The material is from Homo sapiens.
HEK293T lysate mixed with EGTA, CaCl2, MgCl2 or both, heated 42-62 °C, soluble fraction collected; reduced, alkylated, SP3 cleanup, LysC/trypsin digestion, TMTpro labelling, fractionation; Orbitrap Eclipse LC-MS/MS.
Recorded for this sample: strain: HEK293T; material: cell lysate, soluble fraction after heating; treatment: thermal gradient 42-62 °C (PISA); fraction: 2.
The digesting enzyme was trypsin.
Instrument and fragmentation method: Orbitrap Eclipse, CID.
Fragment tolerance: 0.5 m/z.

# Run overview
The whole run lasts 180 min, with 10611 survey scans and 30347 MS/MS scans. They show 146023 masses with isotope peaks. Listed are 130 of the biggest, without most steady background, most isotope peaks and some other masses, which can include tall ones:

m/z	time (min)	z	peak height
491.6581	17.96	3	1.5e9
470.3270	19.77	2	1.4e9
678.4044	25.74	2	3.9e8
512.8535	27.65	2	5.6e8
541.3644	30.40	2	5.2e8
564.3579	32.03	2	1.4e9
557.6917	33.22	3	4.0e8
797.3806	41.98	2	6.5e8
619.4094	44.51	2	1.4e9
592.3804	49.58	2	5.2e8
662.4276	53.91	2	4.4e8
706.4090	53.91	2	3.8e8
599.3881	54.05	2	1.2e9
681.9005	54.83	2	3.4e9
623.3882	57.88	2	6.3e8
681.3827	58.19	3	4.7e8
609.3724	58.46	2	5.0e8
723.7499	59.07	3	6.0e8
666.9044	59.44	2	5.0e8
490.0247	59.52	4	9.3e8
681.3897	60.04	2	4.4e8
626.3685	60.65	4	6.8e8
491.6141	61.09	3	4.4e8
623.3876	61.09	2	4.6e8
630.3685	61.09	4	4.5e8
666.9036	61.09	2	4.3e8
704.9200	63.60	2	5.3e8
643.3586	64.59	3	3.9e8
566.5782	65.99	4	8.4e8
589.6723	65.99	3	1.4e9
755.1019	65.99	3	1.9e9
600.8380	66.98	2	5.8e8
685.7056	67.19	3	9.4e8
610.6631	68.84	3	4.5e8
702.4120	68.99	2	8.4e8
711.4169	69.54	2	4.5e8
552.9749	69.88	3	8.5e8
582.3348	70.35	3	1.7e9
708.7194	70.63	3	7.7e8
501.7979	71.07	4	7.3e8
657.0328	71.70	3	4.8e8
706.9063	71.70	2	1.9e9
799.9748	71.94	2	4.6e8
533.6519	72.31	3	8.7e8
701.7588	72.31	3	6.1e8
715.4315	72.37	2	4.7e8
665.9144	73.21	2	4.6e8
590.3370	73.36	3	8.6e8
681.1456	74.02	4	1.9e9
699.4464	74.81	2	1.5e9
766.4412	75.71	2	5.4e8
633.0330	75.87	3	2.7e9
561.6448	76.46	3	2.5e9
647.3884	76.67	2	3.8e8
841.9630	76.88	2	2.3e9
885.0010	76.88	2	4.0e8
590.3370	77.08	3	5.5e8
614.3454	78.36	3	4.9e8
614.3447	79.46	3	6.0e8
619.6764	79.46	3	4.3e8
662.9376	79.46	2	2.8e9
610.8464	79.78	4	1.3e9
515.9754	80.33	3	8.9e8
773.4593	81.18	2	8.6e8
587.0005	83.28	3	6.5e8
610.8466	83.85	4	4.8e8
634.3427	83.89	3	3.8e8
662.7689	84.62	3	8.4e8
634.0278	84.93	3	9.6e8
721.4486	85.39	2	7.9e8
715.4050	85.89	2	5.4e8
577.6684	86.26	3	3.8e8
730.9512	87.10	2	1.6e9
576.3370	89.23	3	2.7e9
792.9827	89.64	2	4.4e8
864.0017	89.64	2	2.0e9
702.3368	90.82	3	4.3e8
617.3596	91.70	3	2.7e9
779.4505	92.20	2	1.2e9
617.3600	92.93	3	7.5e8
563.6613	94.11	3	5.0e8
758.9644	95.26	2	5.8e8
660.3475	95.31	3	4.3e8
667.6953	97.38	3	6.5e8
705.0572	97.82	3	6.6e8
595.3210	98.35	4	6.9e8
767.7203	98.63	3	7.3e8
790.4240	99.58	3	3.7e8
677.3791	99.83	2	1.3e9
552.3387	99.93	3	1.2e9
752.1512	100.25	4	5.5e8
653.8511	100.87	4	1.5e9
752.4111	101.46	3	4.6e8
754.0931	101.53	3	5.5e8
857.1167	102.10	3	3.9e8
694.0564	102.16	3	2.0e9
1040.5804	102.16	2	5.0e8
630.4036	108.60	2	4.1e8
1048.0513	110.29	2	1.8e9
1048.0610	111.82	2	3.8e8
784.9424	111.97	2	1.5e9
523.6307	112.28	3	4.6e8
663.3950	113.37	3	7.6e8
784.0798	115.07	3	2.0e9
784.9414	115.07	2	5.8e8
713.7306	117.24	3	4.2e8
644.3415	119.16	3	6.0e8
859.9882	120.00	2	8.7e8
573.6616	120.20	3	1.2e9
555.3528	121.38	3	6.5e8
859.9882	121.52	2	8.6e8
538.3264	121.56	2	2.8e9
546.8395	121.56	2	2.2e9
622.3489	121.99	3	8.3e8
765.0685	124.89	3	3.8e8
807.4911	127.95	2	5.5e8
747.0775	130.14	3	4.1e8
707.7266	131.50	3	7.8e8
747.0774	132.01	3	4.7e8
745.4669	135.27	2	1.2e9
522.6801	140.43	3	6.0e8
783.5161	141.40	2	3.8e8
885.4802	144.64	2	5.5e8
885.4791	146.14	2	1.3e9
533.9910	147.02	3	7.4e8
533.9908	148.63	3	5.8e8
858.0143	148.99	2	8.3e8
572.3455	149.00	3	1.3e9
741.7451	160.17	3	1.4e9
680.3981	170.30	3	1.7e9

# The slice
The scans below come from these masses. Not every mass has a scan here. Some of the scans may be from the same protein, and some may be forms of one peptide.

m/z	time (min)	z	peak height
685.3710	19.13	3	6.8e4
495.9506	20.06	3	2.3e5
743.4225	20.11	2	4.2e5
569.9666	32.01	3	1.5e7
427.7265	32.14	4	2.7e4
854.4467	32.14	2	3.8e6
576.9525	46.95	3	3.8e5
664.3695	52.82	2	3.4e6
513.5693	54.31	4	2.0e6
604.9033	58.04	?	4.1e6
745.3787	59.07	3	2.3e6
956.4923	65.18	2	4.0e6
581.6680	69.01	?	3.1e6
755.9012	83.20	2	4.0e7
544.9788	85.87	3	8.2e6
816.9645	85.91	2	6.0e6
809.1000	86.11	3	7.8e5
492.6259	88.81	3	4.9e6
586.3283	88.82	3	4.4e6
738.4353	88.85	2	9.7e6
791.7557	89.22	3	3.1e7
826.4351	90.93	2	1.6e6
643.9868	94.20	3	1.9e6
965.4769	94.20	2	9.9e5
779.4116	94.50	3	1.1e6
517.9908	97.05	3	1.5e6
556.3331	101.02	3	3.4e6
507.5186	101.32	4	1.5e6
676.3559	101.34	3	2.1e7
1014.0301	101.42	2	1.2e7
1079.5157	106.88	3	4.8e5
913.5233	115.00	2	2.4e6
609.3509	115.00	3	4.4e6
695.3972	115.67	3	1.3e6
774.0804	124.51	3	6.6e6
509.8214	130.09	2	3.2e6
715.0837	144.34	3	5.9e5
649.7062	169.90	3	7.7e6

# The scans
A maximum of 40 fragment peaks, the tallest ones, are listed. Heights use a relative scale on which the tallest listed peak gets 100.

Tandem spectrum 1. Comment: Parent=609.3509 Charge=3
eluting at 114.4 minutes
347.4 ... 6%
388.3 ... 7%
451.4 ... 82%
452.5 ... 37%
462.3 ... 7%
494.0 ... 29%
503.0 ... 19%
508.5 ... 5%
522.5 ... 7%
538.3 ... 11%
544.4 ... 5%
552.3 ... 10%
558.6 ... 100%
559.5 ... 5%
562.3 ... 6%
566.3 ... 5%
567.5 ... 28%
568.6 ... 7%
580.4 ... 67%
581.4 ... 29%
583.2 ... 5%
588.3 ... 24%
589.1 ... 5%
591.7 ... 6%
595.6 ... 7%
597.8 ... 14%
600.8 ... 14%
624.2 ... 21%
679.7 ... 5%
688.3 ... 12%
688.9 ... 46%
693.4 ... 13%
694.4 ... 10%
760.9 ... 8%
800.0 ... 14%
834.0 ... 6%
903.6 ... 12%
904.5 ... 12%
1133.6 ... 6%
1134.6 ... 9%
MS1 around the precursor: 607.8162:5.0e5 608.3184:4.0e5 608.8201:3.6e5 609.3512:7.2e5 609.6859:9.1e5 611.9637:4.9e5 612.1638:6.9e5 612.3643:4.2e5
Matched peaks:
558.6 b7-18^2+
451.4 y1
580.4 y2
494.0 b6-18^2+
581.4 y2 13C
567.5 b7^2+
624.2 b8^2+
503.0 b6^2+
693.4 y3
688.3 b9^2+
903.6 b5
462.3 y5^2+
562.3 y2-18
347.4 y3^2+
1133.6 b7
Suggested sequence: (+304.21)-IQDLETELEK(+304.21), firm, 99%

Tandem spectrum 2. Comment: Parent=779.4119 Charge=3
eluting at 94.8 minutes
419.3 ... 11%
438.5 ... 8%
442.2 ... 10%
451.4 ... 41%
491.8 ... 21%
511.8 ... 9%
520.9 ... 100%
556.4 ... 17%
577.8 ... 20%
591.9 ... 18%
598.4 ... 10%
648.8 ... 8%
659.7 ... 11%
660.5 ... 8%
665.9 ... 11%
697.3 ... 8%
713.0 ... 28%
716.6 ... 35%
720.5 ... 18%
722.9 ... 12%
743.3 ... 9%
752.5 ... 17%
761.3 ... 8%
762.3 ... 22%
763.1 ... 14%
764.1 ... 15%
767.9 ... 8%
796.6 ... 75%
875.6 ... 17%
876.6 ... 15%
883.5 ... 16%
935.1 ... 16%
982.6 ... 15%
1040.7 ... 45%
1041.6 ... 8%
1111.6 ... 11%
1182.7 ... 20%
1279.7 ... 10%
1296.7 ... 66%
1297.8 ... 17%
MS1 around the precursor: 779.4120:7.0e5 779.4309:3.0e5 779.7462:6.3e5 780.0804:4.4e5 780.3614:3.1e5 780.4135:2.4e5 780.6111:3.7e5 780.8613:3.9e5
Matched peaks:
520.9 y6^2+
796.6 y4
1296.7 b9
1040.7 y6
451.4 y1
491.8 b6^2+
577.8 y7^2+
1182.7 b8
720.5 b4
591.9 b8^2+
556.4 b7^2+ or b3-17
1297.8 b9 13C
883.5 b5
982.6 b6
1111.6 b7
419.3 b1
1279.7 b9-17
598.4 y2
1041.6 y6 13C
648.8 b9^2+
697.3 b10^2+
Suggested sequence: (+304.21)-NPGFYVEANPM(+15.99)PTFK(+304.21), firm, 99%

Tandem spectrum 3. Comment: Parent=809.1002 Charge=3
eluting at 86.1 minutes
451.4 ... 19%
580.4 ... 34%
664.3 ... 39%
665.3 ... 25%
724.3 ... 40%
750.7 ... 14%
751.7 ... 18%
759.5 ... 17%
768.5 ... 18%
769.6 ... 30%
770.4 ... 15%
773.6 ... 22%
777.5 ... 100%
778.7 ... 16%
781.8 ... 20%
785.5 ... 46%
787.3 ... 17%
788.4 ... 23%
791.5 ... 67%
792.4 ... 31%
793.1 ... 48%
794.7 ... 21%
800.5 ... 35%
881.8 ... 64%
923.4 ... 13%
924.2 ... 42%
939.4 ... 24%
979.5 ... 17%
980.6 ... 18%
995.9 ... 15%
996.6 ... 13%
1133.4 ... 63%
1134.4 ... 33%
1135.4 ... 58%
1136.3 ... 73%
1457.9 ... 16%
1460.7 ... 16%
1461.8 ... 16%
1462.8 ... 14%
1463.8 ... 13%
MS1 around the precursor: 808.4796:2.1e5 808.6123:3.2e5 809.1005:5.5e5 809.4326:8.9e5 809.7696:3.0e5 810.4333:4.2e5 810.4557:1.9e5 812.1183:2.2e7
Matched peaks:
881.8 y13^2+
724.3 y10^2+
664.3 b3
580.4 y2
939.4 y14^2+
781.8 y11^2+
451.4 y1
979.5 b6
1460.7 b11-17
1461.8 b11-17 13C
995.9 y15^2+
923.4 b14^2+
Suggested sequence: (+304.21)-MLDAEDIVNTARPDEK(+304.21), firm, 99%

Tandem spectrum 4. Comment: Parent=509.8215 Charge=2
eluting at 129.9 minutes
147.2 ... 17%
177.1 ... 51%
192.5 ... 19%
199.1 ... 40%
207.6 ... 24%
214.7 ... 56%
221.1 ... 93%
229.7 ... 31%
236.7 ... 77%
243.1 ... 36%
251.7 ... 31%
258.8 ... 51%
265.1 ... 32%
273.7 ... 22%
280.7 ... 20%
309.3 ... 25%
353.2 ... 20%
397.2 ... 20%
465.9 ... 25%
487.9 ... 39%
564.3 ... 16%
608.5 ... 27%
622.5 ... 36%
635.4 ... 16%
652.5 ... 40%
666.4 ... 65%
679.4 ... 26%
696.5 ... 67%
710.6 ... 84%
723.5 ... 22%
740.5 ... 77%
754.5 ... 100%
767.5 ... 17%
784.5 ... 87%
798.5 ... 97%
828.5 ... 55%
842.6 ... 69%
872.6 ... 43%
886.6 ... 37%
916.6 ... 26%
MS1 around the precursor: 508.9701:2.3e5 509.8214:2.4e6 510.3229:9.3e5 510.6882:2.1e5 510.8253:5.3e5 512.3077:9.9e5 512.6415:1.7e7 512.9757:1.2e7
Matched peaks: -
Suggested sequence: no peptide assigned

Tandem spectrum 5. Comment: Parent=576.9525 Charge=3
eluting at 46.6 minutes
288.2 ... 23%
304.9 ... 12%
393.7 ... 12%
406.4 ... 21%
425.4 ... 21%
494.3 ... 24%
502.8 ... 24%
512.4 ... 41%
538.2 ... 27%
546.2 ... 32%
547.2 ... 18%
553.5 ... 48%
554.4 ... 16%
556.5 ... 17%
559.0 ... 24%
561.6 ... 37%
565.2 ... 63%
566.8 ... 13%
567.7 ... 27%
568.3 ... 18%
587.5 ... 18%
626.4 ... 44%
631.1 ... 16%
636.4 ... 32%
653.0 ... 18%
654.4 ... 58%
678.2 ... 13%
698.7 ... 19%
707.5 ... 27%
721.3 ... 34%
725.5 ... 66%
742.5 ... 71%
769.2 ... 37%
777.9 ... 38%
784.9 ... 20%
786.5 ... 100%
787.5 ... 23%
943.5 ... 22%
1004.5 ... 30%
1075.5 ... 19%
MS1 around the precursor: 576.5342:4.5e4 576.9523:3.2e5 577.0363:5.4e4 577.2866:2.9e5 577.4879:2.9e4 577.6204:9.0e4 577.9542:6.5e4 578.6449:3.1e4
Matched peaks:
786.5 y6
725.5 b4
654.4 b3
553.5 b2
626.4 y5 or a3
512.4 y4
777.9 b10^2+
721.3 b9^2+
636.4 b3-18
1004.5 y7
538.2 y8^2+
707.5 b4-18
502.8 y7^2+
288.2 y2
787.5 y6 13C
943.5 b5
425.4 y3
406.4 b1
1075.5 y8
653.0 b8^2+
554.4 b2 13C
304.9 y5-18^2+
393.7 y6^2+
Suggested sequence: (+304.21)-TFTAW(+31.99)C(+57.02)NSHLR, good, 90%

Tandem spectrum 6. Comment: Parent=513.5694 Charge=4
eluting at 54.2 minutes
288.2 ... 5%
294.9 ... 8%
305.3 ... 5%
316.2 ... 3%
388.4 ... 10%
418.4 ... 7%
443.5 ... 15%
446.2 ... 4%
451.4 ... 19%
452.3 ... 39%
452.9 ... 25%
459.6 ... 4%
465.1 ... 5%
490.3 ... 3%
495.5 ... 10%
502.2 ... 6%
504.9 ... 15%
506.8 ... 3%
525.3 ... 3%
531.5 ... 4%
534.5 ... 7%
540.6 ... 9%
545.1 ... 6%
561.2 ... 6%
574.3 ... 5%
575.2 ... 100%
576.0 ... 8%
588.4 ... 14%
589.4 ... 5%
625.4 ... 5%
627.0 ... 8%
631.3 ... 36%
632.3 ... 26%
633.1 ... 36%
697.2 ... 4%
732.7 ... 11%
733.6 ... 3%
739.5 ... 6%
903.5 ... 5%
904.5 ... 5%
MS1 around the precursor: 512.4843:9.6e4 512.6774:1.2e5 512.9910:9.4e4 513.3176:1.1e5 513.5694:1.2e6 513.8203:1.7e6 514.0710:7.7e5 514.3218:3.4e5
Matched peaks:
575.2 b6^2+
452.3 y4^2+
451.4 y1
588.4 y2 or b3
732.7 b8^2+ or y7^2+
294.9 y2^2+ or b3^2+
418.4 b1
903.5 y4
531.5 b2
697.2 y6^2+
Suggested sequence: (+304.21)-IIGAGK(+304.21)PW(+31.99)HK(+304.21), good, 85%; or something unlisted, speculative, 15%

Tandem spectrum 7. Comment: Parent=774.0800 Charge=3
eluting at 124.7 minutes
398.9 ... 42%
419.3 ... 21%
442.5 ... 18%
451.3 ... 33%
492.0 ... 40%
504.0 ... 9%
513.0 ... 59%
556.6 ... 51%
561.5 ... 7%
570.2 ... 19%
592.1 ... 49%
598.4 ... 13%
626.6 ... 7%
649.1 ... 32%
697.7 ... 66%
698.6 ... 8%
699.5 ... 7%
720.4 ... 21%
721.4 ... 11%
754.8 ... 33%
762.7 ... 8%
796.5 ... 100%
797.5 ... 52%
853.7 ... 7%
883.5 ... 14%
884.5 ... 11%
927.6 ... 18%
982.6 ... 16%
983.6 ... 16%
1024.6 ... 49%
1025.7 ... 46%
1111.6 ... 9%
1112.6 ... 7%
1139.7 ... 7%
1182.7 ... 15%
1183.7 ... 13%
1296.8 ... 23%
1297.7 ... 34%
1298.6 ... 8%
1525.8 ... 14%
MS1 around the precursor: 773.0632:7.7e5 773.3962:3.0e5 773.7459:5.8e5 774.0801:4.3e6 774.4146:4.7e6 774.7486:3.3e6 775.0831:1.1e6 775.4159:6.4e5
Against scan 2, the neutral mass is about 16.00 Da lighter. The peaks in common include that scan's b8, b8^2+, b9, b9^2+, b10^2+, y1, y2 and y4. Moved by the same mass, divided by the ion's charge: that scan's y6 to 1024.6, y6^2+ to 513.0, y7^2+ to 570.2.
Matched peaks:
796.5 y4
697.7 b10^2+
513.0 y6^2+
797.5 y4 13C
556.6 b7^2+
1024.6 y6
592.1 b8^2+
398.9 y4^2+
492.0 b6^2+
451.3 y1
649.1 b9^2+
1296.8 b9
419.3 b1
720.4 b4
570.2 y7^2+
442.5 b5^2+
927.6 y5
982.6 b6
1182.7 b8
883.5 b5
598.4 y2
1183.7 b8 13C
721.4 b4 13C
1111.6 b7
762.7 b11^2+
1112.6 b7 13C
Suggested sequence: (+304.21)-NPGFYVEANPMPTFK(+304.21), firm, 99%

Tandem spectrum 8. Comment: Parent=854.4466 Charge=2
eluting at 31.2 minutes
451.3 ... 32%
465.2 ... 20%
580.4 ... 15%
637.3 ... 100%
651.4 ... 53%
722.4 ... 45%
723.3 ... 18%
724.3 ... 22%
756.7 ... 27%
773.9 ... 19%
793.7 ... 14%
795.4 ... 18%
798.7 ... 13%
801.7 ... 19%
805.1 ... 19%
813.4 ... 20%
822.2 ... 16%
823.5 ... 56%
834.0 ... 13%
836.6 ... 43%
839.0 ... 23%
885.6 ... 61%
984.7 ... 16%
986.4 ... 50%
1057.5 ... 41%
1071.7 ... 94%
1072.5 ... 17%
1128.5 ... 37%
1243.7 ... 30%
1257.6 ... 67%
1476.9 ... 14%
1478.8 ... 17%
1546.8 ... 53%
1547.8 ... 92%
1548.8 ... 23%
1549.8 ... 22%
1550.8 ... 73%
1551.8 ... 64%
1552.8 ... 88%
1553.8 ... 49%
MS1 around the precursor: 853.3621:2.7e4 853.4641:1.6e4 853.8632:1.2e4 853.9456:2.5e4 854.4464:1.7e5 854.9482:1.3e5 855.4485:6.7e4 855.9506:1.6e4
Matched peaks:
637.3 b3
1071.7 y7
1257.6 b9
885.6 y5
823.5 b5
651.4 y3
986.4 b6
722.4 y4
1057.5 b7
1128.5 b8
451.3 y1
1243.7 y9
724.3 b4
465.2 b1
795.4 a5
723.3 y4 13C
984.7 y6
580.4 y2
Suggested sequence: (+304.21)-C(+57.02)GDSVYAAEK(+304.21), firm, 99%

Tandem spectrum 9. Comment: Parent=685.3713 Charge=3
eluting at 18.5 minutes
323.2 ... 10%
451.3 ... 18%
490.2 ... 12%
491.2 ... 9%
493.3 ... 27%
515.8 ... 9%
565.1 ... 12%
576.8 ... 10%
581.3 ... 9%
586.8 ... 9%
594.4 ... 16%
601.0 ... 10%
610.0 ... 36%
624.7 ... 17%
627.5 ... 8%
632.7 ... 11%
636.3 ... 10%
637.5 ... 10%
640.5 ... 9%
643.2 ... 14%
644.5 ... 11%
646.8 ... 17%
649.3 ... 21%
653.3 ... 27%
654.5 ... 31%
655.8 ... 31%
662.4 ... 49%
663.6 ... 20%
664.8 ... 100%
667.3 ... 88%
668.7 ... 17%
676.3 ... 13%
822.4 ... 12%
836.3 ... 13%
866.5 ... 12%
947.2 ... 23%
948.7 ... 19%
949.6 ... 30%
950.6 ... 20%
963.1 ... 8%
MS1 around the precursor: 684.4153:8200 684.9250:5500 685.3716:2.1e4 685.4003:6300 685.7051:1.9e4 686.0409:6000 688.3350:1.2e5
Matched peaks: -
Suggested sequence: unassigned

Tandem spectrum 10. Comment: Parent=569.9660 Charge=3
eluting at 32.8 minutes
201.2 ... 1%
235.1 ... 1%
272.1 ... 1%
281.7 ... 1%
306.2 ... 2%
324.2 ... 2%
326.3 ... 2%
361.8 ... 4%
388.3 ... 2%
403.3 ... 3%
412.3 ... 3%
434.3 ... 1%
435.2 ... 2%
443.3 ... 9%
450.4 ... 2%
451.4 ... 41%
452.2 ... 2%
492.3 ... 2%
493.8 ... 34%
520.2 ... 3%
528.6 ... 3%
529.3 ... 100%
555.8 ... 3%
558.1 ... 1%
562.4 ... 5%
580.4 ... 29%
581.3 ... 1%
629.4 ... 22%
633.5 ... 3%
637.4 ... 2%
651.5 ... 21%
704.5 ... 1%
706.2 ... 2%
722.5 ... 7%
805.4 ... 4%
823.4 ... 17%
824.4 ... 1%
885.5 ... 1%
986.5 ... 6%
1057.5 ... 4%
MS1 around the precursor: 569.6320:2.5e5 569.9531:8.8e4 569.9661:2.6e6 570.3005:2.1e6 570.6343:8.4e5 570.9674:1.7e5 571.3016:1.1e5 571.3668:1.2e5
The same neutral mass as scan 8, at another charge, but 2 min later. Recurring here: that scan's b5, b6, b7, y1, y2, y3, y4 and y5.
Matched peaks:
529.3 b7^2+
451.4 y1
493.8 b6^2+
580.4 y2
629.4 b9^2+
651.5 y3
823.4 b5
443.3 y5^2+
722.5 y4
986.5 b6
562.4 y2-18
1057.5 b7
805.4 b5-18
361.8 y4^2+
403.3 b5-18^2+
555.8 b8-18^2+
633.5 y3-18
520.2 b7-18^2+
412.3 b5^2+
452.2 y1 13C
581.3 y2 13C
824.4 b5 13C
885.5 y5
Suggested sequence: (+304.21)-C(+57.02)GDSVYAAEK(+304.21), firm, 99%

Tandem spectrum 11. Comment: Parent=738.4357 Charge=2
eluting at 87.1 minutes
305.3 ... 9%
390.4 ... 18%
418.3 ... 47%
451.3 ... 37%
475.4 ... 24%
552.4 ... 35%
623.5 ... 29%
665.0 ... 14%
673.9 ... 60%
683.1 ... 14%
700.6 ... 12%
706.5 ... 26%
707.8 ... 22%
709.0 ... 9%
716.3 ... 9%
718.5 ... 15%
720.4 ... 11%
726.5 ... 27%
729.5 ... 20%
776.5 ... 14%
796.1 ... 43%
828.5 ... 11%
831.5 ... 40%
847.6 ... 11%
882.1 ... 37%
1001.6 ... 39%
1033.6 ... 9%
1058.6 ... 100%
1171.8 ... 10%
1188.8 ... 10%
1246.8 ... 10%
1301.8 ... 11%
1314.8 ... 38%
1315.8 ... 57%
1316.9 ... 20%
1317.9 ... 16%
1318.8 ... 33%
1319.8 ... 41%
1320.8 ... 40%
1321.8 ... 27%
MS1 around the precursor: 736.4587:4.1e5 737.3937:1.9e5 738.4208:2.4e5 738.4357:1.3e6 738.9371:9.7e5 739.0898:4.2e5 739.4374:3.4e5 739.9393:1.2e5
Matched peaks:
1058.6 y12
418.3 b1
1001.6 y11
475.4 b2
729.5 parent-18^2+
390.4 a1
776.5 y8
700.6 b5
1301.8 b12
847.6 y9
828.5 b7
1188.8 b11
Suggested sequence: (+304.21)-LGPGAGAGFGVLR, firm, 99%

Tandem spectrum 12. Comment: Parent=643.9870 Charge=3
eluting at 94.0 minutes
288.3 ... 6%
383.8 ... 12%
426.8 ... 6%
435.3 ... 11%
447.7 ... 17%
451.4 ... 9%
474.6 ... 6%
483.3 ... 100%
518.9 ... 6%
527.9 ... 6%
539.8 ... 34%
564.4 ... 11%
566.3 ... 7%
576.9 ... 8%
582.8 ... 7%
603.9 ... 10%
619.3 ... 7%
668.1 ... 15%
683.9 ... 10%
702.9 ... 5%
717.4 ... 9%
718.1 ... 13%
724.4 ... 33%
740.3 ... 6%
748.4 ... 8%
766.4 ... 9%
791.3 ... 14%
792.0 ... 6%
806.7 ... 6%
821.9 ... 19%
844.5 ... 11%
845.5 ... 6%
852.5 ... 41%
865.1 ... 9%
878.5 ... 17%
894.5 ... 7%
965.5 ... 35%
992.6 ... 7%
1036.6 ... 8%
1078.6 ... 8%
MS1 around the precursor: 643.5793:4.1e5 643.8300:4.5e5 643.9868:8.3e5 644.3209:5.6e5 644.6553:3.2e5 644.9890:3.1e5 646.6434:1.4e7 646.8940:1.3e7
Matched peaks:
483.3 y7^2+ or b6^2+
852.5 y6
965.5 y7 or b6
539.8 b7^2+
724.4 y5
821.9 b11^2+
878.5 b12^2+
447.7 b5^2+
383.8 b4^2+
564.4 y4
435.3 y3
683.9 b9^2+
603.9 b8^2+
766.4 b4
1036.6 y8
748.4 b4-18 or b10^2+
1078.6 b7
566.3 b2
619.3 b3-18
582.8 y9^2+
894.5 b5
288.3 y2
518.9 y8^2+
426.8 y6^2+
Suggested sequence: (+304.21)-C(+57.02)TAEQALQC(+57.02)EFLR, firm, 99%

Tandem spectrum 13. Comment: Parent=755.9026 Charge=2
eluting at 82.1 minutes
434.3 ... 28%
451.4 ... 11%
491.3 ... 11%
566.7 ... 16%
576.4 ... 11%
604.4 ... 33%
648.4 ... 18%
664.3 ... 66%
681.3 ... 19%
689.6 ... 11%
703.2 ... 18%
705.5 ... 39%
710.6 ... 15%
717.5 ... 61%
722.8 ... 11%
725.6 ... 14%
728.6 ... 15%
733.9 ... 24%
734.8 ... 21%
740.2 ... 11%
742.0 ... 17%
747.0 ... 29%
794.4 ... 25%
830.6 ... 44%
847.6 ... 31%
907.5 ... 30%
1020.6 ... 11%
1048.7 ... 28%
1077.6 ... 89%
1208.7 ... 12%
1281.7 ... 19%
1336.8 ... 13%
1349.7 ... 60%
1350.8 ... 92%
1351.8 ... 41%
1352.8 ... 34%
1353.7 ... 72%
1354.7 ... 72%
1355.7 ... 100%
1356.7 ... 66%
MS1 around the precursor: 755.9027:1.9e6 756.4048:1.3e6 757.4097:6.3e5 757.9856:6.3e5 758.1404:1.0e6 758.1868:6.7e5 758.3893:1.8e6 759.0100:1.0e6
Matched peaks:
1077.6 y8
664.3 y4-17
717.5 b4
830.6 b5
604.4 b3
907.5 y6
747.0 parent-18^2+
434.3 b1
1048.7 b6
794.4 y5
681.3 y4
1336.8 b8
1208.7 b7
491.3 b2
1020.6 y7
576.4 a3
Suggested sequence: (+304.21)-EGLLLW(+31.99)C(+57.02)QR, good, 90%

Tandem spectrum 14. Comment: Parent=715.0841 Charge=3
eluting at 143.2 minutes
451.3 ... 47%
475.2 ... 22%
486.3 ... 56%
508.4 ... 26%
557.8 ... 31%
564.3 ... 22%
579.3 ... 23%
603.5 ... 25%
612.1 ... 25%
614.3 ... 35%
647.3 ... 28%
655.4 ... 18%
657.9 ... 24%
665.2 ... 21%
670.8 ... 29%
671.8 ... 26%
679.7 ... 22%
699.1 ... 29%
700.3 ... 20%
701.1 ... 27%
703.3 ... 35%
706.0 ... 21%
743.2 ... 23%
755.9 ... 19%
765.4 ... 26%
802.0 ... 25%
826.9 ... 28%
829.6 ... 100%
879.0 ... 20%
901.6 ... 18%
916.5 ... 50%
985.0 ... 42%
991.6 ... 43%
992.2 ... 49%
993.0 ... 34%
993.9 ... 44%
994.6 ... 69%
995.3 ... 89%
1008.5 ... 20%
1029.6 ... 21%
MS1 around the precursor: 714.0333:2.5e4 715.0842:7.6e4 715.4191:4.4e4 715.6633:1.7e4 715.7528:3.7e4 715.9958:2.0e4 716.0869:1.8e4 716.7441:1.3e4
Matched peaks:
829.6 y7 or b13^2+
486.3 y4
916.5 y8
985.0 b16^2+
614.3 b9^2+
557.8 b8^2+
826.9 y15^2+
647.3 b3
765.4 b12^2+
508.4 b7^2+
657.9 b10^2+
1029.6 y9
755.9 b12-18^2+
Suggested sequence: (+304.21)-ADRTPLGVLSTLEPLTR, firm, 99%

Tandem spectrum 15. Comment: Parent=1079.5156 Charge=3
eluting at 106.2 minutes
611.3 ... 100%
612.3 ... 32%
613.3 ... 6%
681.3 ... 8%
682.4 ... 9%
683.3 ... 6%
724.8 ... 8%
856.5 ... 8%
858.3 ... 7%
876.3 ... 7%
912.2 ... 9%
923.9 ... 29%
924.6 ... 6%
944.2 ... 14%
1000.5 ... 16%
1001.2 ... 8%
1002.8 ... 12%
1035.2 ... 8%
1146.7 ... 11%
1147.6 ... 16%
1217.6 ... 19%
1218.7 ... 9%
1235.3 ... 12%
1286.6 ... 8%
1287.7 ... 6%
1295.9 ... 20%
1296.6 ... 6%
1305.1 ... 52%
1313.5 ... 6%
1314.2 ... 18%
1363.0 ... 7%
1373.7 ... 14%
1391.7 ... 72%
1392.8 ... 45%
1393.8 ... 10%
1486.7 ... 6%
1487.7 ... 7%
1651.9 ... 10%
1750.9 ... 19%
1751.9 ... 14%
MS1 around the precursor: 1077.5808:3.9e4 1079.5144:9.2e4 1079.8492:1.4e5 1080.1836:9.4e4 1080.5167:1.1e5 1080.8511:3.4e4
Matched peaks:
611.3 y5
1391.7 b11
1392.8 b11 13C
612.3 y5 13C
923.9 y18^2+
1750.9 b14
1147.6 b20^2+
1000.5 y10
1373.7 b11-18
1751.9 b14 13C
1002.8 y20^2+
1146.7 b8
1651.9 b13
682.4 y6
856.5 y8
681.3 b3
1487.7 y15 13C
1486.7 y15
1313.5 b24^2+
Suggested sequence: (+304.21)-DNFGSSSFSSAPYVSNDGLGSSSAPPLER, good, 90%

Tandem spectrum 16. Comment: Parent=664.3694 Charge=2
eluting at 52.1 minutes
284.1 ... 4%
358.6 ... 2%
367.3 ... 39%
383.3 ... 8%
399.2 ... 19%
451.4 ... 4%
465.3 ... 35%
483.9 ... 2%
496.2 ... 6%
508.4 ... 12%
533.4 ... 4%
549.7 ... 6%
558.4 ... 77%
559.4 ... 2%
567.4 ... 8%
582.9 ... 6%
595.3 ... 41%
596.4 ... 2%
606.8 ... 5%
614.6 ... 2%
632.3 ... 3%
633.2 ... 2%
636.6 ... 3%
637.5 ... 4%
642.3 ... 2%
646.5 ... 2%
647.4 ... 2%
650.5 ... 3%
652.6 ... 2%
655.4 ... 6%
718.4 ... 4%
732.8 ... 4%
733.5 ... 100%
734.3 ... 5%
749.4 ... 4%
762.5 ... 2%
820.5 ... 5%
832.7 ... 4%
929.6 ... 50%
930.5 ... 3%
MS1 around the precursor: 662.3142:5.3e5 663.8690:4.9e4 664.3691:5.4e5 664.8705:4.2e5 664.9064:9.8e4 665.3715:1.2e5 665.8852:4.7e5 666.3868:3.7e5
Matched peaks:
733.5 y4
558.4 y7^2+
929.6 y6
595.3 b5
367.3 y4^2+
465.3 y6^2+
399.2 b3
508.4 y2
567.4 a5
496.2 b4
820.5 b7
832.7 y5
451.4 y1
930.5 y6 13C
636.6 y3
596.4 b5 13C
Suggested sequence: DPWPVPQGK(+304.21), firm, 99%

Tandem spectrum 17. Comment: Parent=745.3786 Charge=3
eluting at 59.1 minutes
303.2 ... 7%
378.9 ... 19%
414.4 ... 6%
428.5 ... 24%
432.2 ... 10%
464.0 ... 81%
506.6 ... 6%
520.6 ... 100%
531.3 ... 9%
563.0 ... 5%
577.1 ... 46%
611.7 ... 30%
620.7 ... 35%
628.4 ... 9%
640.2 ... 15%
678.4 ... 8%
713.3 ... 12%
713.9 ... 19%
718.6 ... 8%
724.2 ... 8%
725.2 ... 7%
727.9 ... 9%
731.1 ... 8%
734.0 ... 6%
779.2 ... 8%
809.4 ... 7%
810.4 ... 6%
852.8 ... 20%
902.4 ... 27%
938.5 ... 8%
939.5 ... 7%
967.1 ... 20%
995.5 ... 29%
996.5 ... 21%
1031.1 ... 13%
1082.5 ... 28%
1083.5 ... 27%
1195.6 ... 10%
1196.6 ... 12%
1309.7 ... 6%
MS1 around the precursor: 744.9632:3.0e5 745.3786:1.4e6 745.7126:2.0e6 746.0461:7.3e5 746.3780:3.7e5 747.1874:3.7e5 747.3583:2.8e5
Matched peaks:
520.6 b7^2+
464.0 b6^2+
577.1 b8^2+
620.7 b9^2+
611.7 b9-18^2+
995.5 y8
1082.5 y9
902.4 b14^2+
428.5 b5^2+
996.5 y8 13C
852.8 b13^2+
378.9 b4^2+
640.2 b10-18^2+
713.3 b11^2+
1195.6 y10
432.2 y3
628.4 b3
531.3 y4
938.5 y7
779.2 b12^2+
731.1 y13-18^2+
678.4 y5
809.4 y6
303.2 y2
414.4 y3-18
Suggested sequence: (+304.21)-EGHQVALLSGEMM(+15.99)VEQR, good, 90%; or (+304.21)-EGHQVALLSGEM(+15.99)MVEQR, speculative, 10%

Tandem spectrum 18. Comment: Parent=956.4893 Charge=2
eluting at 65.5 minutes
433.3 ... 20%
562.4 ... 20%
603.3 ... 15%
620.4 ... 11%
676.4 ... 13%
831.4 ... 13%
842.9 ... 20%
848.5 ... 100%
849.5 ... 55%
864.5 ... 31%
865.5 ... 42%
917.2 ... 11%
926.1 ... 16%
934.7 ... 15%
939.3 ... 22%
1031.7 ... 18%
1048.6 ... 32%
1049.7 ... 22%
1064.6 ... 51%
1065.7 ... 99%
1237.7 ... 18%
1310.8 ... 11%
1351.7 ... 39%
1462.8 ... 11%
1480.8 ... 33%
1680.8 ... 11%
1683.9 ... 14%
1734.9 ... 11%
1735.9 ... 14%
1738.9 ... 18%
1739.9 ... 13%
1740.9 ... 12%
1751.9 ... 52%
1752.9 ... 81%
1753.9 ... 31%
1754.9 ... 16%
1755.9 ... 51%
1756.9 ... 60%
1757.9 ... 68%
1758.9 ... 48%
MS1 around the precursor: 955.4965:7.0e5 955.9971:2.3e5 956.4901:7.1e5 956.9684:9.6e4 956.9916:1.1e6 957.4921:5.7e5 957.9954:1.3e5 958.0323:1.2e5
Matched peaks:
848.5 b5
849.5 b5 13C
1064.6 y10
1048.6 b7
864.5 y8
1049.7 b7 13C
562.4 b2
433.3 b1
1031.7 b7-17
603.3 y6-17
676.4 b3
831.4 b5-17
620.4 y6
1462.8 y14-17
Suggested sequence: (+304.21)-QENGDLSPFSGTSLR, good, 90%

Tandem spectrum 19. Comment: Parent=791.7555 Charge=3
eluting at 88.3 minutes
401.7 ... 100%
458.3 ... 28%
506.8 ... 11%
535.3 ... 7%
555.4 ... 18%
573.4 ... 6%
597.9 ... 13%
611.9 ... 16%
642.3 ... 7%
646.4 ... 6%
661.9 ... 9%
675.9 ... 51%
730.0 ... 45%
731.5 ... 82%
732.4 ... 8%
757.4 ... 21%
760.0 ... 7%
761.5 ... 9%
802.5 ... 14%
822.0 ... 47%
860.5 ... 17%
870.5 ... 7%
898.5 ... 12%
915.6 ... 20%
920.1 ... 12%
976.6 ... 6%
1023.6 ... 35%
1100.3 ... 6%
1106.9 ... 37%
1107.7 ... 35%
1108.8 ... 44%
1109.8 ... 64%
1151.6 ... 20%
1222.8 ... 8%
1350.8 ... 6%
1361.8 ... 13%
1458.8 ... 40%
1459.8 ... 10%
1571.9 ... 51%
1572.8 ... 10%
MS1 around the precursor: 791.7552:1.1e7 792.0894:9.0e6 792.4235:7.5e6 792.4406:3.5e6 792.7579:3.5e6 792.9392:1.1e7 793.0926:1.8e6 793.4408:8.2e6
Matched peaks:
401.7 b4^2+
731.5 y6
1109.8 b7
675.9 b9^2+
1571.9 y13
822.0 b11^2+
730.0 y12^2+
1458.8 y12
1023.6 y8
458.3 b5^2+
757.4 b10^2+
1151.6 y9
915.6 b5
555.4 b7^2+
860.5 y7
611.9 b8^2+
802.5 b4
1361.8 y11
920.1 b13^2+
898.5 b5-17
506.8 b6^2+
1459.8 y12 13C
1572.8 y13 13C
1222.8 b8
732.4 y6 13C
535.3 y4
870.5 b12^2+
976.6 b14^2+
1100.3 b16^2+
573.4 b2-17
1350.8 b9
Suggested sequence: (+304.21)-ERPDLPPIQYEPVLC(+57.02)SR, firm, 99%

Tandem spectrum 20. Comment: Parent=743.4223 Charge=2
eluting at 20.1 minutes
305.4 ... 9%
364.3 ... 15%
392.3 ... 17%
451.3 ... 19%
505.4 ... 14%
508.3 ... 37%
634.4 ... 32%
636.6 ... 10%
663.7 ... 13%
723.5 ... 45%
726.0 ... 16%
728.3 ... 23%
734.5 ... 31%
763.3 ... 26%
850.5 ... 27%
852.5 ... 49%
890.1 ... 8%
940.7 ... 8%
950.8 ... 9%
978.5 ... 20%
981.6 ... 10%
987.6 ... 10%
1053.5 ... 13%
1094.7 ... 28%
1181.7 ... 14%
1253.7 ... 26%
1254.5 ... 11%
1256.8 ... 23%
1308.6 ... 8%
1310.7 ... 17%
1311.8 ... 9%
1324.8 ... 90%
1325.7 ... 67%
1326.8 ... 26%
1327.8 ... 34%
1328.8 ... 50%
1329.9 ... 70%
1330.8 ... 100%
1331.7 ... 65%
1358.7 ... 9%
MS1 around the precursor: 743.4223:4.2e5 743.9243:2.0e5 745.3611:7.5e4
Matched peaks:
852.5 y5
723.5 y4
508.3 y2
634.4 b3
734.5 parent-18^2+
1094.7 y7
850.5 b5
763.3 b4
978.5 b6
451.3 y1
392.3 b1
364.3 a1
505.4 b2
981.6 y6
636.6 y3
Suggested sequence: (+304.21)-SLEESQGK(+304.21), firm, 99%

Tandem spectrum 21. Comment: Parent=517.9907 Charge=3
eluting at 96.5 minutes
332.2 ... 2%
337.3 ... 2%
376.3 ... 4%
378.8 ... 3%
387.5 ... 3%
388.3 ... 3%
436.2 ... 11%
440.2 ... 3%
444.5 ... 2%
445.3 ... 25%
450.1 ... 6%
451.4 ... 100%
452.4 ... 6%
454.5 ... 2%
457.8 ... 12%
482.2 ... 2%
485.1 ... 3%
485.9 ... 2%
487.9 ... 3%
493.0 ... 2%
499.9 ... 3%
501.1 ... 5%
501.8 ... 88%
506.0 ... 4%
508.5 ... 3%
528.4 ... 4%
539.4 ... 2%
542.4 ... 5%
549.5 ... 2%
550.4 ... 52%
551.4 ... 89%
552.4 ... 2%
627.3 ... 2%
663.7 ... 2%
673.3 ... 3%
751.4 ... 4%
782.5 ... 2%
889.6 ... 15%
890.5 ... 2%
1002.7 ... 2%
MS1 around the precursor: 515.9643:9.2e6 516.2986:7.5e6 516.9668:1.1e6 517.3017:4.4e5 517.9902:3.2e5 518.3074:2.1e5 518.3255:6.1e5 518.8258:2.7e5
Matched peaks:
451.4 y1
551.4 b8^2+
501.8 b7^2+
550.4 y2
445.3 a2 or b6^2+
889.6 b6
436.2 b6-18^2+
452.4 y1 13C
376.3 b1
378.8 b5-18^2+
673.3 b4
487.9 y6-18^2+
337.3 b4^2+
493.0 b7-18^2+
890.5 b6 13C
1002.7 b7
Suggested sequence: (+304.21)-APSLTDLVK(+304.21), firm, 99%

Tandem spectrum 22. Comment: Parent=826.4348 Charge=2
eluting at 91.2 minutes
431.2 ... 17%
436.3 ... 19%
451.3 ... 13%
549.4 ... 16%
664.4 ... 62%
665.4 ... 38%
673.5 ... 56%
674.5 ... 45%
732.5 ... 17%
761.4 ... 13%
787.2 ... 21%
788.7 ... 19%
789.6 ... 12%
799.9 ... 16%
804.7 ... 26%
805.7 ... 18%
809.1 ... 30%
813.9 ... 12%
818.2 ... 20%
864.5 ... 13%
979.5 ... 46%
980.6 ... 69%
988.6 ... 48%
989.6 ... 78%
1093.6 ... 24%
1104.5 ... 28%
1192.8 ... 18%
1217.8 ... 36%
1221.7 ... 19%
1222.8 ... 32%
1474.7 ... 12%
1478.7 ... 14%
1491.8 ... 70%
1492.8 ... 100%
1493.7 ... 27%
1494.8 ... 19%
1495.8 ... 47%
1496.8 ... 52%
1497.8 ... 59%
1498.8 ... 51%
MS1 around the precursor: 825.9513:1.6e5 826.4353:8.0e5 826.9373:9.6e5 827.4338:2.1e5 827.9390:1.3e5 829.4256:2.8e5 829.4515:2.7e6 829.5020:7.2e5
Matched peaks:
664.4 b3
673.5 y6
988.6 y9
979.5 b6
436.3 b1
549.4 b2
864.5 b5
Suggested sequence: (+304.21)-MLDAEDIVNTAR, fair, 75%; or something unlisted, speculative, 25%

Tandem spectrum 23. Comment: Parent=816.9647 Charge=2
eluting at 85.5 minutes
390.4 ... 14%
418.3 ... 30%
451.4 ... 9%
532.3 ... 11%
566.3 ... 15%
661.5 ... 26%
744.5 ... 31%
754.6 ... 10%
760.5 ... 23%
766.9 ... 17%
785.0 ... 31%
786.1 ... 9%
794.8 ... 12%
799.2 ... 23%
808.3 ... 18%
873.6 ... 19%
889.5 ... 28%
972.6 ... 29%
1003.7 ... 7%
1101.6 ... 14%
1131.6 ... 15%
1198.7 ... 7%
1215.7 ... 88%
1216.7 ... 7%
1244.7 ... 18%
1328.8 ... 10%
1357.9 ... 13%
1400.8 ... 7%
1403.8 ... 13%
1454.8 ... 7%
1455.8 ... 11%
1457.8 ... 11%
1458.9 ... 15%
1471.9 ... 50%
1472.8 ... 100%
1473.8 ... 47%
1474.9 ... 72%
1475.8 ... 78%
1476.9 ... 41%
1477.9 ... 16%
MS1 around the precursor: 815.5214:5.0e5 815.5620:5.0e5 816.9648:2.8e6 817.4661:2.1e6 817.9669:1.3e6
Matched peaks:
1215.7 y10
744.5 y6
418.3 b1
972.6 y8
889.5 b5
661.5 b3
760.5 b4
873.6 y7
1244.7 b8
808.3 parent-18^2+
1458.9 b10
1131.6 b7
1101.6 y9
390.4 a1
1357.9 b9
532.3 b2
1198.7 y10-17
1003.7 b6
Suggested sequence: (+304.21)-INEVENQILTR, firm, 99%

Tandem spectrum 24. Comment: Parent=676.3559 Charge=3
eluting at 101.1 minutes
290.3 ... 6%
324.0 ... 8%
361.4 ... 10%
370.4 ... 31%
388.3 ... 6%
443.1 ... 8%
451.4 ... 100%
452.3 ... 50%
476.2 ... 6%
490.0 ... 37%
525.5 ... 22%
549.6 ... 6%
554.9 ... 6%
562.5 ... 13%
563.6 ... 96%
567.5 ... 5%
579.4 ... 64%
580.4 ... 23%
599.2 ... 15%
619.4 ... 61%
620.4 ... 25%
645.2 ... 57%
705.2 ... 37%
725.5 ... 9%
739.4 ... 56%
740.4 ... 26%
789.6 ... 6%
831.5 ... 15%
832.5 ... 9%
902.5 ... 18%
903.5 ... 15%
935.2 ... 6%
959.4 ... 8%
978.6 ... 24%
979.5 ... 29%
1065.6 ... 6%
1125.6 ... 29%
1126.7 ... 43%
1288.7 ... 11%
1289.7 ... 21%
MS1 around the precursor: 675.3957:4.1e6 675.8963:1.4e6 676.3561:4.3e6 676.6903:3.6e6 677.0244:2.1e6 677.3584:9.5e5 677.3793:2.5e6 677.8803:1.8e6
Matched peaks:
451.4 y1
563.6 b7^2+
579.4 y2
619.4 b3
645.2 b8^2+
739.4 y3
490.0 b6^2+
705.2 y8^2+
370.4 y3^2+
1125.6 b7
740.4 y3 13C
620.4 b3 13C
978.6 b6
580.4 y2 13C
525.5 y5^2+
902.5 y4
831.5 b5
599.2 y6^2+
1288.7 b8
832.5 b5 13C
290.3 y2^2+
Suggested sequence: (+304.21)-TNVPDFFYC(+57.02)QK(+304.21), firm, 99%

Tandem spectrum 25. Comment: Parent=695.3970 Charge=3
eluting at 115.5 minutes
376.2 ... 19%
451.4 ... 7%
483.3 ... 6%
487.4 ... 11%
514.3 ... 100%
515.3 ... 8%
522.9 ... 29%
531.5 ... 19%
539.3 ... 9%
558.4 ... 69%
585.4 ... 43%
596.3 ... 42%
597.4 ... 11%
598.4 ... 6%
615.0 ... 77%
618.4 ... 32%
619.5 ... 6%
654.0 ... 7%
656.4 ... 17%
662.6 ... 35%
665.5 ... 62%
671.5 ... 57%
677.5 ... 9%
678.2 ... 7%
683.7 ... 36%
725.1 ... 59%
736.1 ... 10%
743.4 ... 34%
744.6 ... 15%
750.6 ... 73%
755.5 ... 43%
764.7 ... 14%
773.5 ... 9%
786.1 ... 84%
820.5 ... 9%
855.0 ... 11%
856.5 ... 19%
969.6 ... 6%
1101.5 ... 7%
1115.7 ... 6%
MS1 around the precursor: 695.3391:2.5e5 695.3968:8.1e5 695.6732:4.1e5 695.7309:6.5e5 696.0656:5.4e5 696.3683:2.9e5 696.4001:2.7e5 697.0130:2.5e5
Matched peaks:
514.3 y5
786.1 b13^2+
615.0 b9^2+
750.6 b12^2+
665.5 b10^2+
585.4 y6
755.5 y8
522.9 b7^2+
856.5 y9
656.4 b10-18^2+
487.4 b6^2+
515.3 y5 13C
969.6 y10
1115.7 b8
Suggested sequence: (+304.21)-ELQGQIAAITGIAPGGQR, good, 90%

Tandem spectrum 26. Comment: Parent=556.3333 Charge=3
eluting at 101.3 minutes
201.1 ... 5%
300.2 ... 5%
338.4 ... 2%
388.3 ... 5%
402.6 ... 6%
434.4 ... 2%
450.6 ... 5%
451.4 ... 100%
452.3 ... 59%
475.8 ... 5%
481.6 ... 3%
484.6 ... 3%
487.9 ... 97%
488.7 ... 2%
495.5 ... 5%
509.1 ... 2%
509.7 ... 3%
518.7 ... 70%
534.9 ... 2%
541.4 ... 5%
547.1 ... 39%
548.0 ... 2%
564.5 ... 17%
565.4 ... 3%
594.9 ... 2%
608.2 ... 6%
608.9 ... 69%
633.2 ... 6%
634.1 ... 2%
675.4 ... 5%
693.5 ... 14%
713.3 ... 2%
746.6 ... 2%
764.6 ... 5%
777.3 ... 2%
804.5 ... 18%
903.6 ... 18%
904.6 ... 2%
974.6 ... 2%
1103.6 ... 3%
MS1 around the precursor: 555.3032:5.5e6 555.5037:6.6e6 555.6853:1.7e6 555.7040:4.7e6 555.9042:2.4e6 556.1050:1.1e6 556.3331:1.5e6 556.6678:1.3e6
Matched peaks:
451.4 y1
487.9 b7^2+
608.9 b9^2+
804.5 b5
903.6 b6
564.5 y2
693.5 y3
764.6 y4
1103.6 b8
565.4 y2 13C
974.6 b7
434.4 y1-17
904.6 b6 13C
Suggested sequence: (+304.21)-GLEAEVAELK(+304.21), good, 95%

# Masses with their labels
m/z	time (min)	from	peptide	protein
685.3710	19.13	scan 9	unknown	-
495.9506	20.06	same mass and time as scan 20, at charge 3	(+304.21)-SLEESQGK(+304.21)	HMMR
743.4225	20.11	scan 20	(+304.21)-SLEESQGK(+304.21)	HMMR
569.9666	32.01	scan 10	(+304.21)-C(+57.02)GDSVYAAEK(+304.21)	CSRP2
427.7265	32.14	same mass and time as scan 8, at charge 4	(+304.21)-C(+57.02)GDSVYAAEK(+304.21)	CSRP2
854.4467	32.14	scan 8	(+304.21)-C(+57.02)GDSVYAAEK(+304.21)	CSRP2
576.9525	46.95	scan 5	(+304.21)-TFTAW(+31.99)C(+57.02)NSHLR	ACTN4 (or a close relative)
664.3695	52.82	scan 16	DPWPVPQGK(+304.21)	SEC23A
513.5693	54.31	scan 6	(+304.21)-IIGAGK(+304.21)PW(+31.99)HK(+304.21)	CSRP2
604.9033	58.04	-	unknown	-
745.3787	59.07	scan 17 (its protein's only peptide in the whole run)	(+304.21)-EGHQVALLSGEMM(+15.99)VEQR (site uncertain)	DDX19A (or a close relative) (rests on one peptide)
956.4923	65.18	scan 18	(+304.21)-QENGDLSPFSGTSLR	a variant or close relative of PLCG1
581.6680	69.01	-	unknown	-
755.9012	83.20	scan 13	(+304.21)-EGLLLW(+31.99)C(+57.02)QR	ACTN4 (or a close relative)
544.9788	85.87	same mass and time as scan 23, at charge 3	(+304.21)-INEVENQILTR	ACTN4 (or a close relative)
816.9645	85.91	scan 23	(+304.21)-INEVENQILTR	ACTN4 (or a close relative)
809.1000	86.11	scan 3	(+304.21)-MLDAEDIVNTARPDEK(+304.21)	ACTN4
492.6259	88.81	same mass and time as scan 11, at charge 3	(+304.21)-LGPGAGAGFGVLR	PHF23
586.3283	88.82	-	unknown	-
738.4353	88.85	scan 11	(+304.21)-LGPGAGAGFGVLR	PHF23
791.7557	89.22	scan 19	(+304.21)-ERPDLPPIQYEPVLC(+57.02)SR	SEC23A
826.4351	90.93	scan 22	(+304.21)-MLDAEDIVNTAR (uncertain)	ACTN4, if the peptide is right
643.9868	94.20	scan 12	(+304.21)-C(+57.02)TAEQALQC(+57.02)EFLR	CDK13
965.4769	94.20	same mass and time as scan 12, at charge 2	(+304.21)-C(+57.02)TAEQALQC(+57.02)EFLR	CDK13
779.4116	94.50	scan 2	(+304.21)-NPGFYVEANPM(+15.99)PTFK(+304.21)	PLCG1
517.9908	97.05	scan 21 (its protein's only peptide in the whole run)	(+304.21)-APSLTDLVK(+304.21)	ZNF609 (rests on one peptide)
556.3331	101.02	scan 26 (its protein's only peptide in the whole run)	(+304.21)-GLEAEVAELK(+304.21)	CEP83 (rests on one peptide)
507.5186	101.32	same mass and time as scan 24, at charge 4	(+304.21)-TNVPDFFYC(+57.02)QK(+304.21)	PHF23
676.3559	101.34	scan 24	(+304.21)-TNVPDFFYC(+57.02)QK(+304.21)	PHF23
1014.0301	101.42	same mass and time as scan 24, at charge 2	(+304.21)-TNVPDFFYC(+57.02)QK(+304.21)	PHF23
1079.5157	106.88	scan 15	(+304.21)-DNFGSSSFSSAPYVSNDGLGSSSAPPLER	CDK13
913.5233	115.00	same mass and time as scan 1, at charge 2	(+304.21)-IQDLETELEK(+304.21)	HMMR
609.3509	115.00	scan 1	(+304.21)-IQDLETELEK(+304.21)	HMMR
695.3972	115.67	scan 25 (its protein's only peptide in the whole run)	(+304.21)-ELQGQIAAITGIAPGGQR	YOD1 (rests on one peptide)
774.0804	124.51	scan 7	(+304.21)-NPGFYVEANPMPTFK(+304.21)	PLCG1
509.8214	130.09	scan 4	unknown	-
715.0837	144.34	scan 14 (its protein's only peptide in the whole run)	(+304.21)-ADRTPLGVLSTLEPLTR	RINL (rests on one peptide)
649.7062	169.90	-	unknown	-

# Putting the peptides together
- Scans 1 and 20: 2 peptides of Hyaluronan mediated motility receptor (HMMR, O75330). These scans cover residues 105-114 and 201-208 of its 724 residues.
- Scans 2, 7 and 18: 2 peptides of 1-phosphatidylinositol 4,5-bisphosphate phosphodiesterase gamma-1 (PLCG1, P19174) or of its close relatives.
- Scans 3, 5, 13 and 23: 4 peptides of Alpha-actinin-4 (ACTN4, O43707). These scans cover residues 55-65, 167-175, 240-255 and 747-757 of its 911 residues. 3 of the peptides could also come from a close relative. Scan 22 may belong here too.
- Scans 6, 8 and 10: 2 peptides of Cysteine and glycine-rich protein 2 (CSRP2, Q16527). These scans cover residues 122-141 of its 193 residues.
- Scans 11 and 24: 2 peptides of PHD finger protein 23 (PHF23, Q9BUL5). These scans cover residues 188-200 and 373-383 of its 403 residues.
- Scans 12 and 15: 2 peptides of Cyclin-dependent kinase 13 (CDK13, Q14004). These scans cover residues 987-999 and 1337-1365 of its 1512 residues.
- Scans 16 and 19: 2 peptides of Protein transport protein Sec23A (SEC23A, Q15436). These scans cover residues 47-63 and 250-258 of its 765 residues.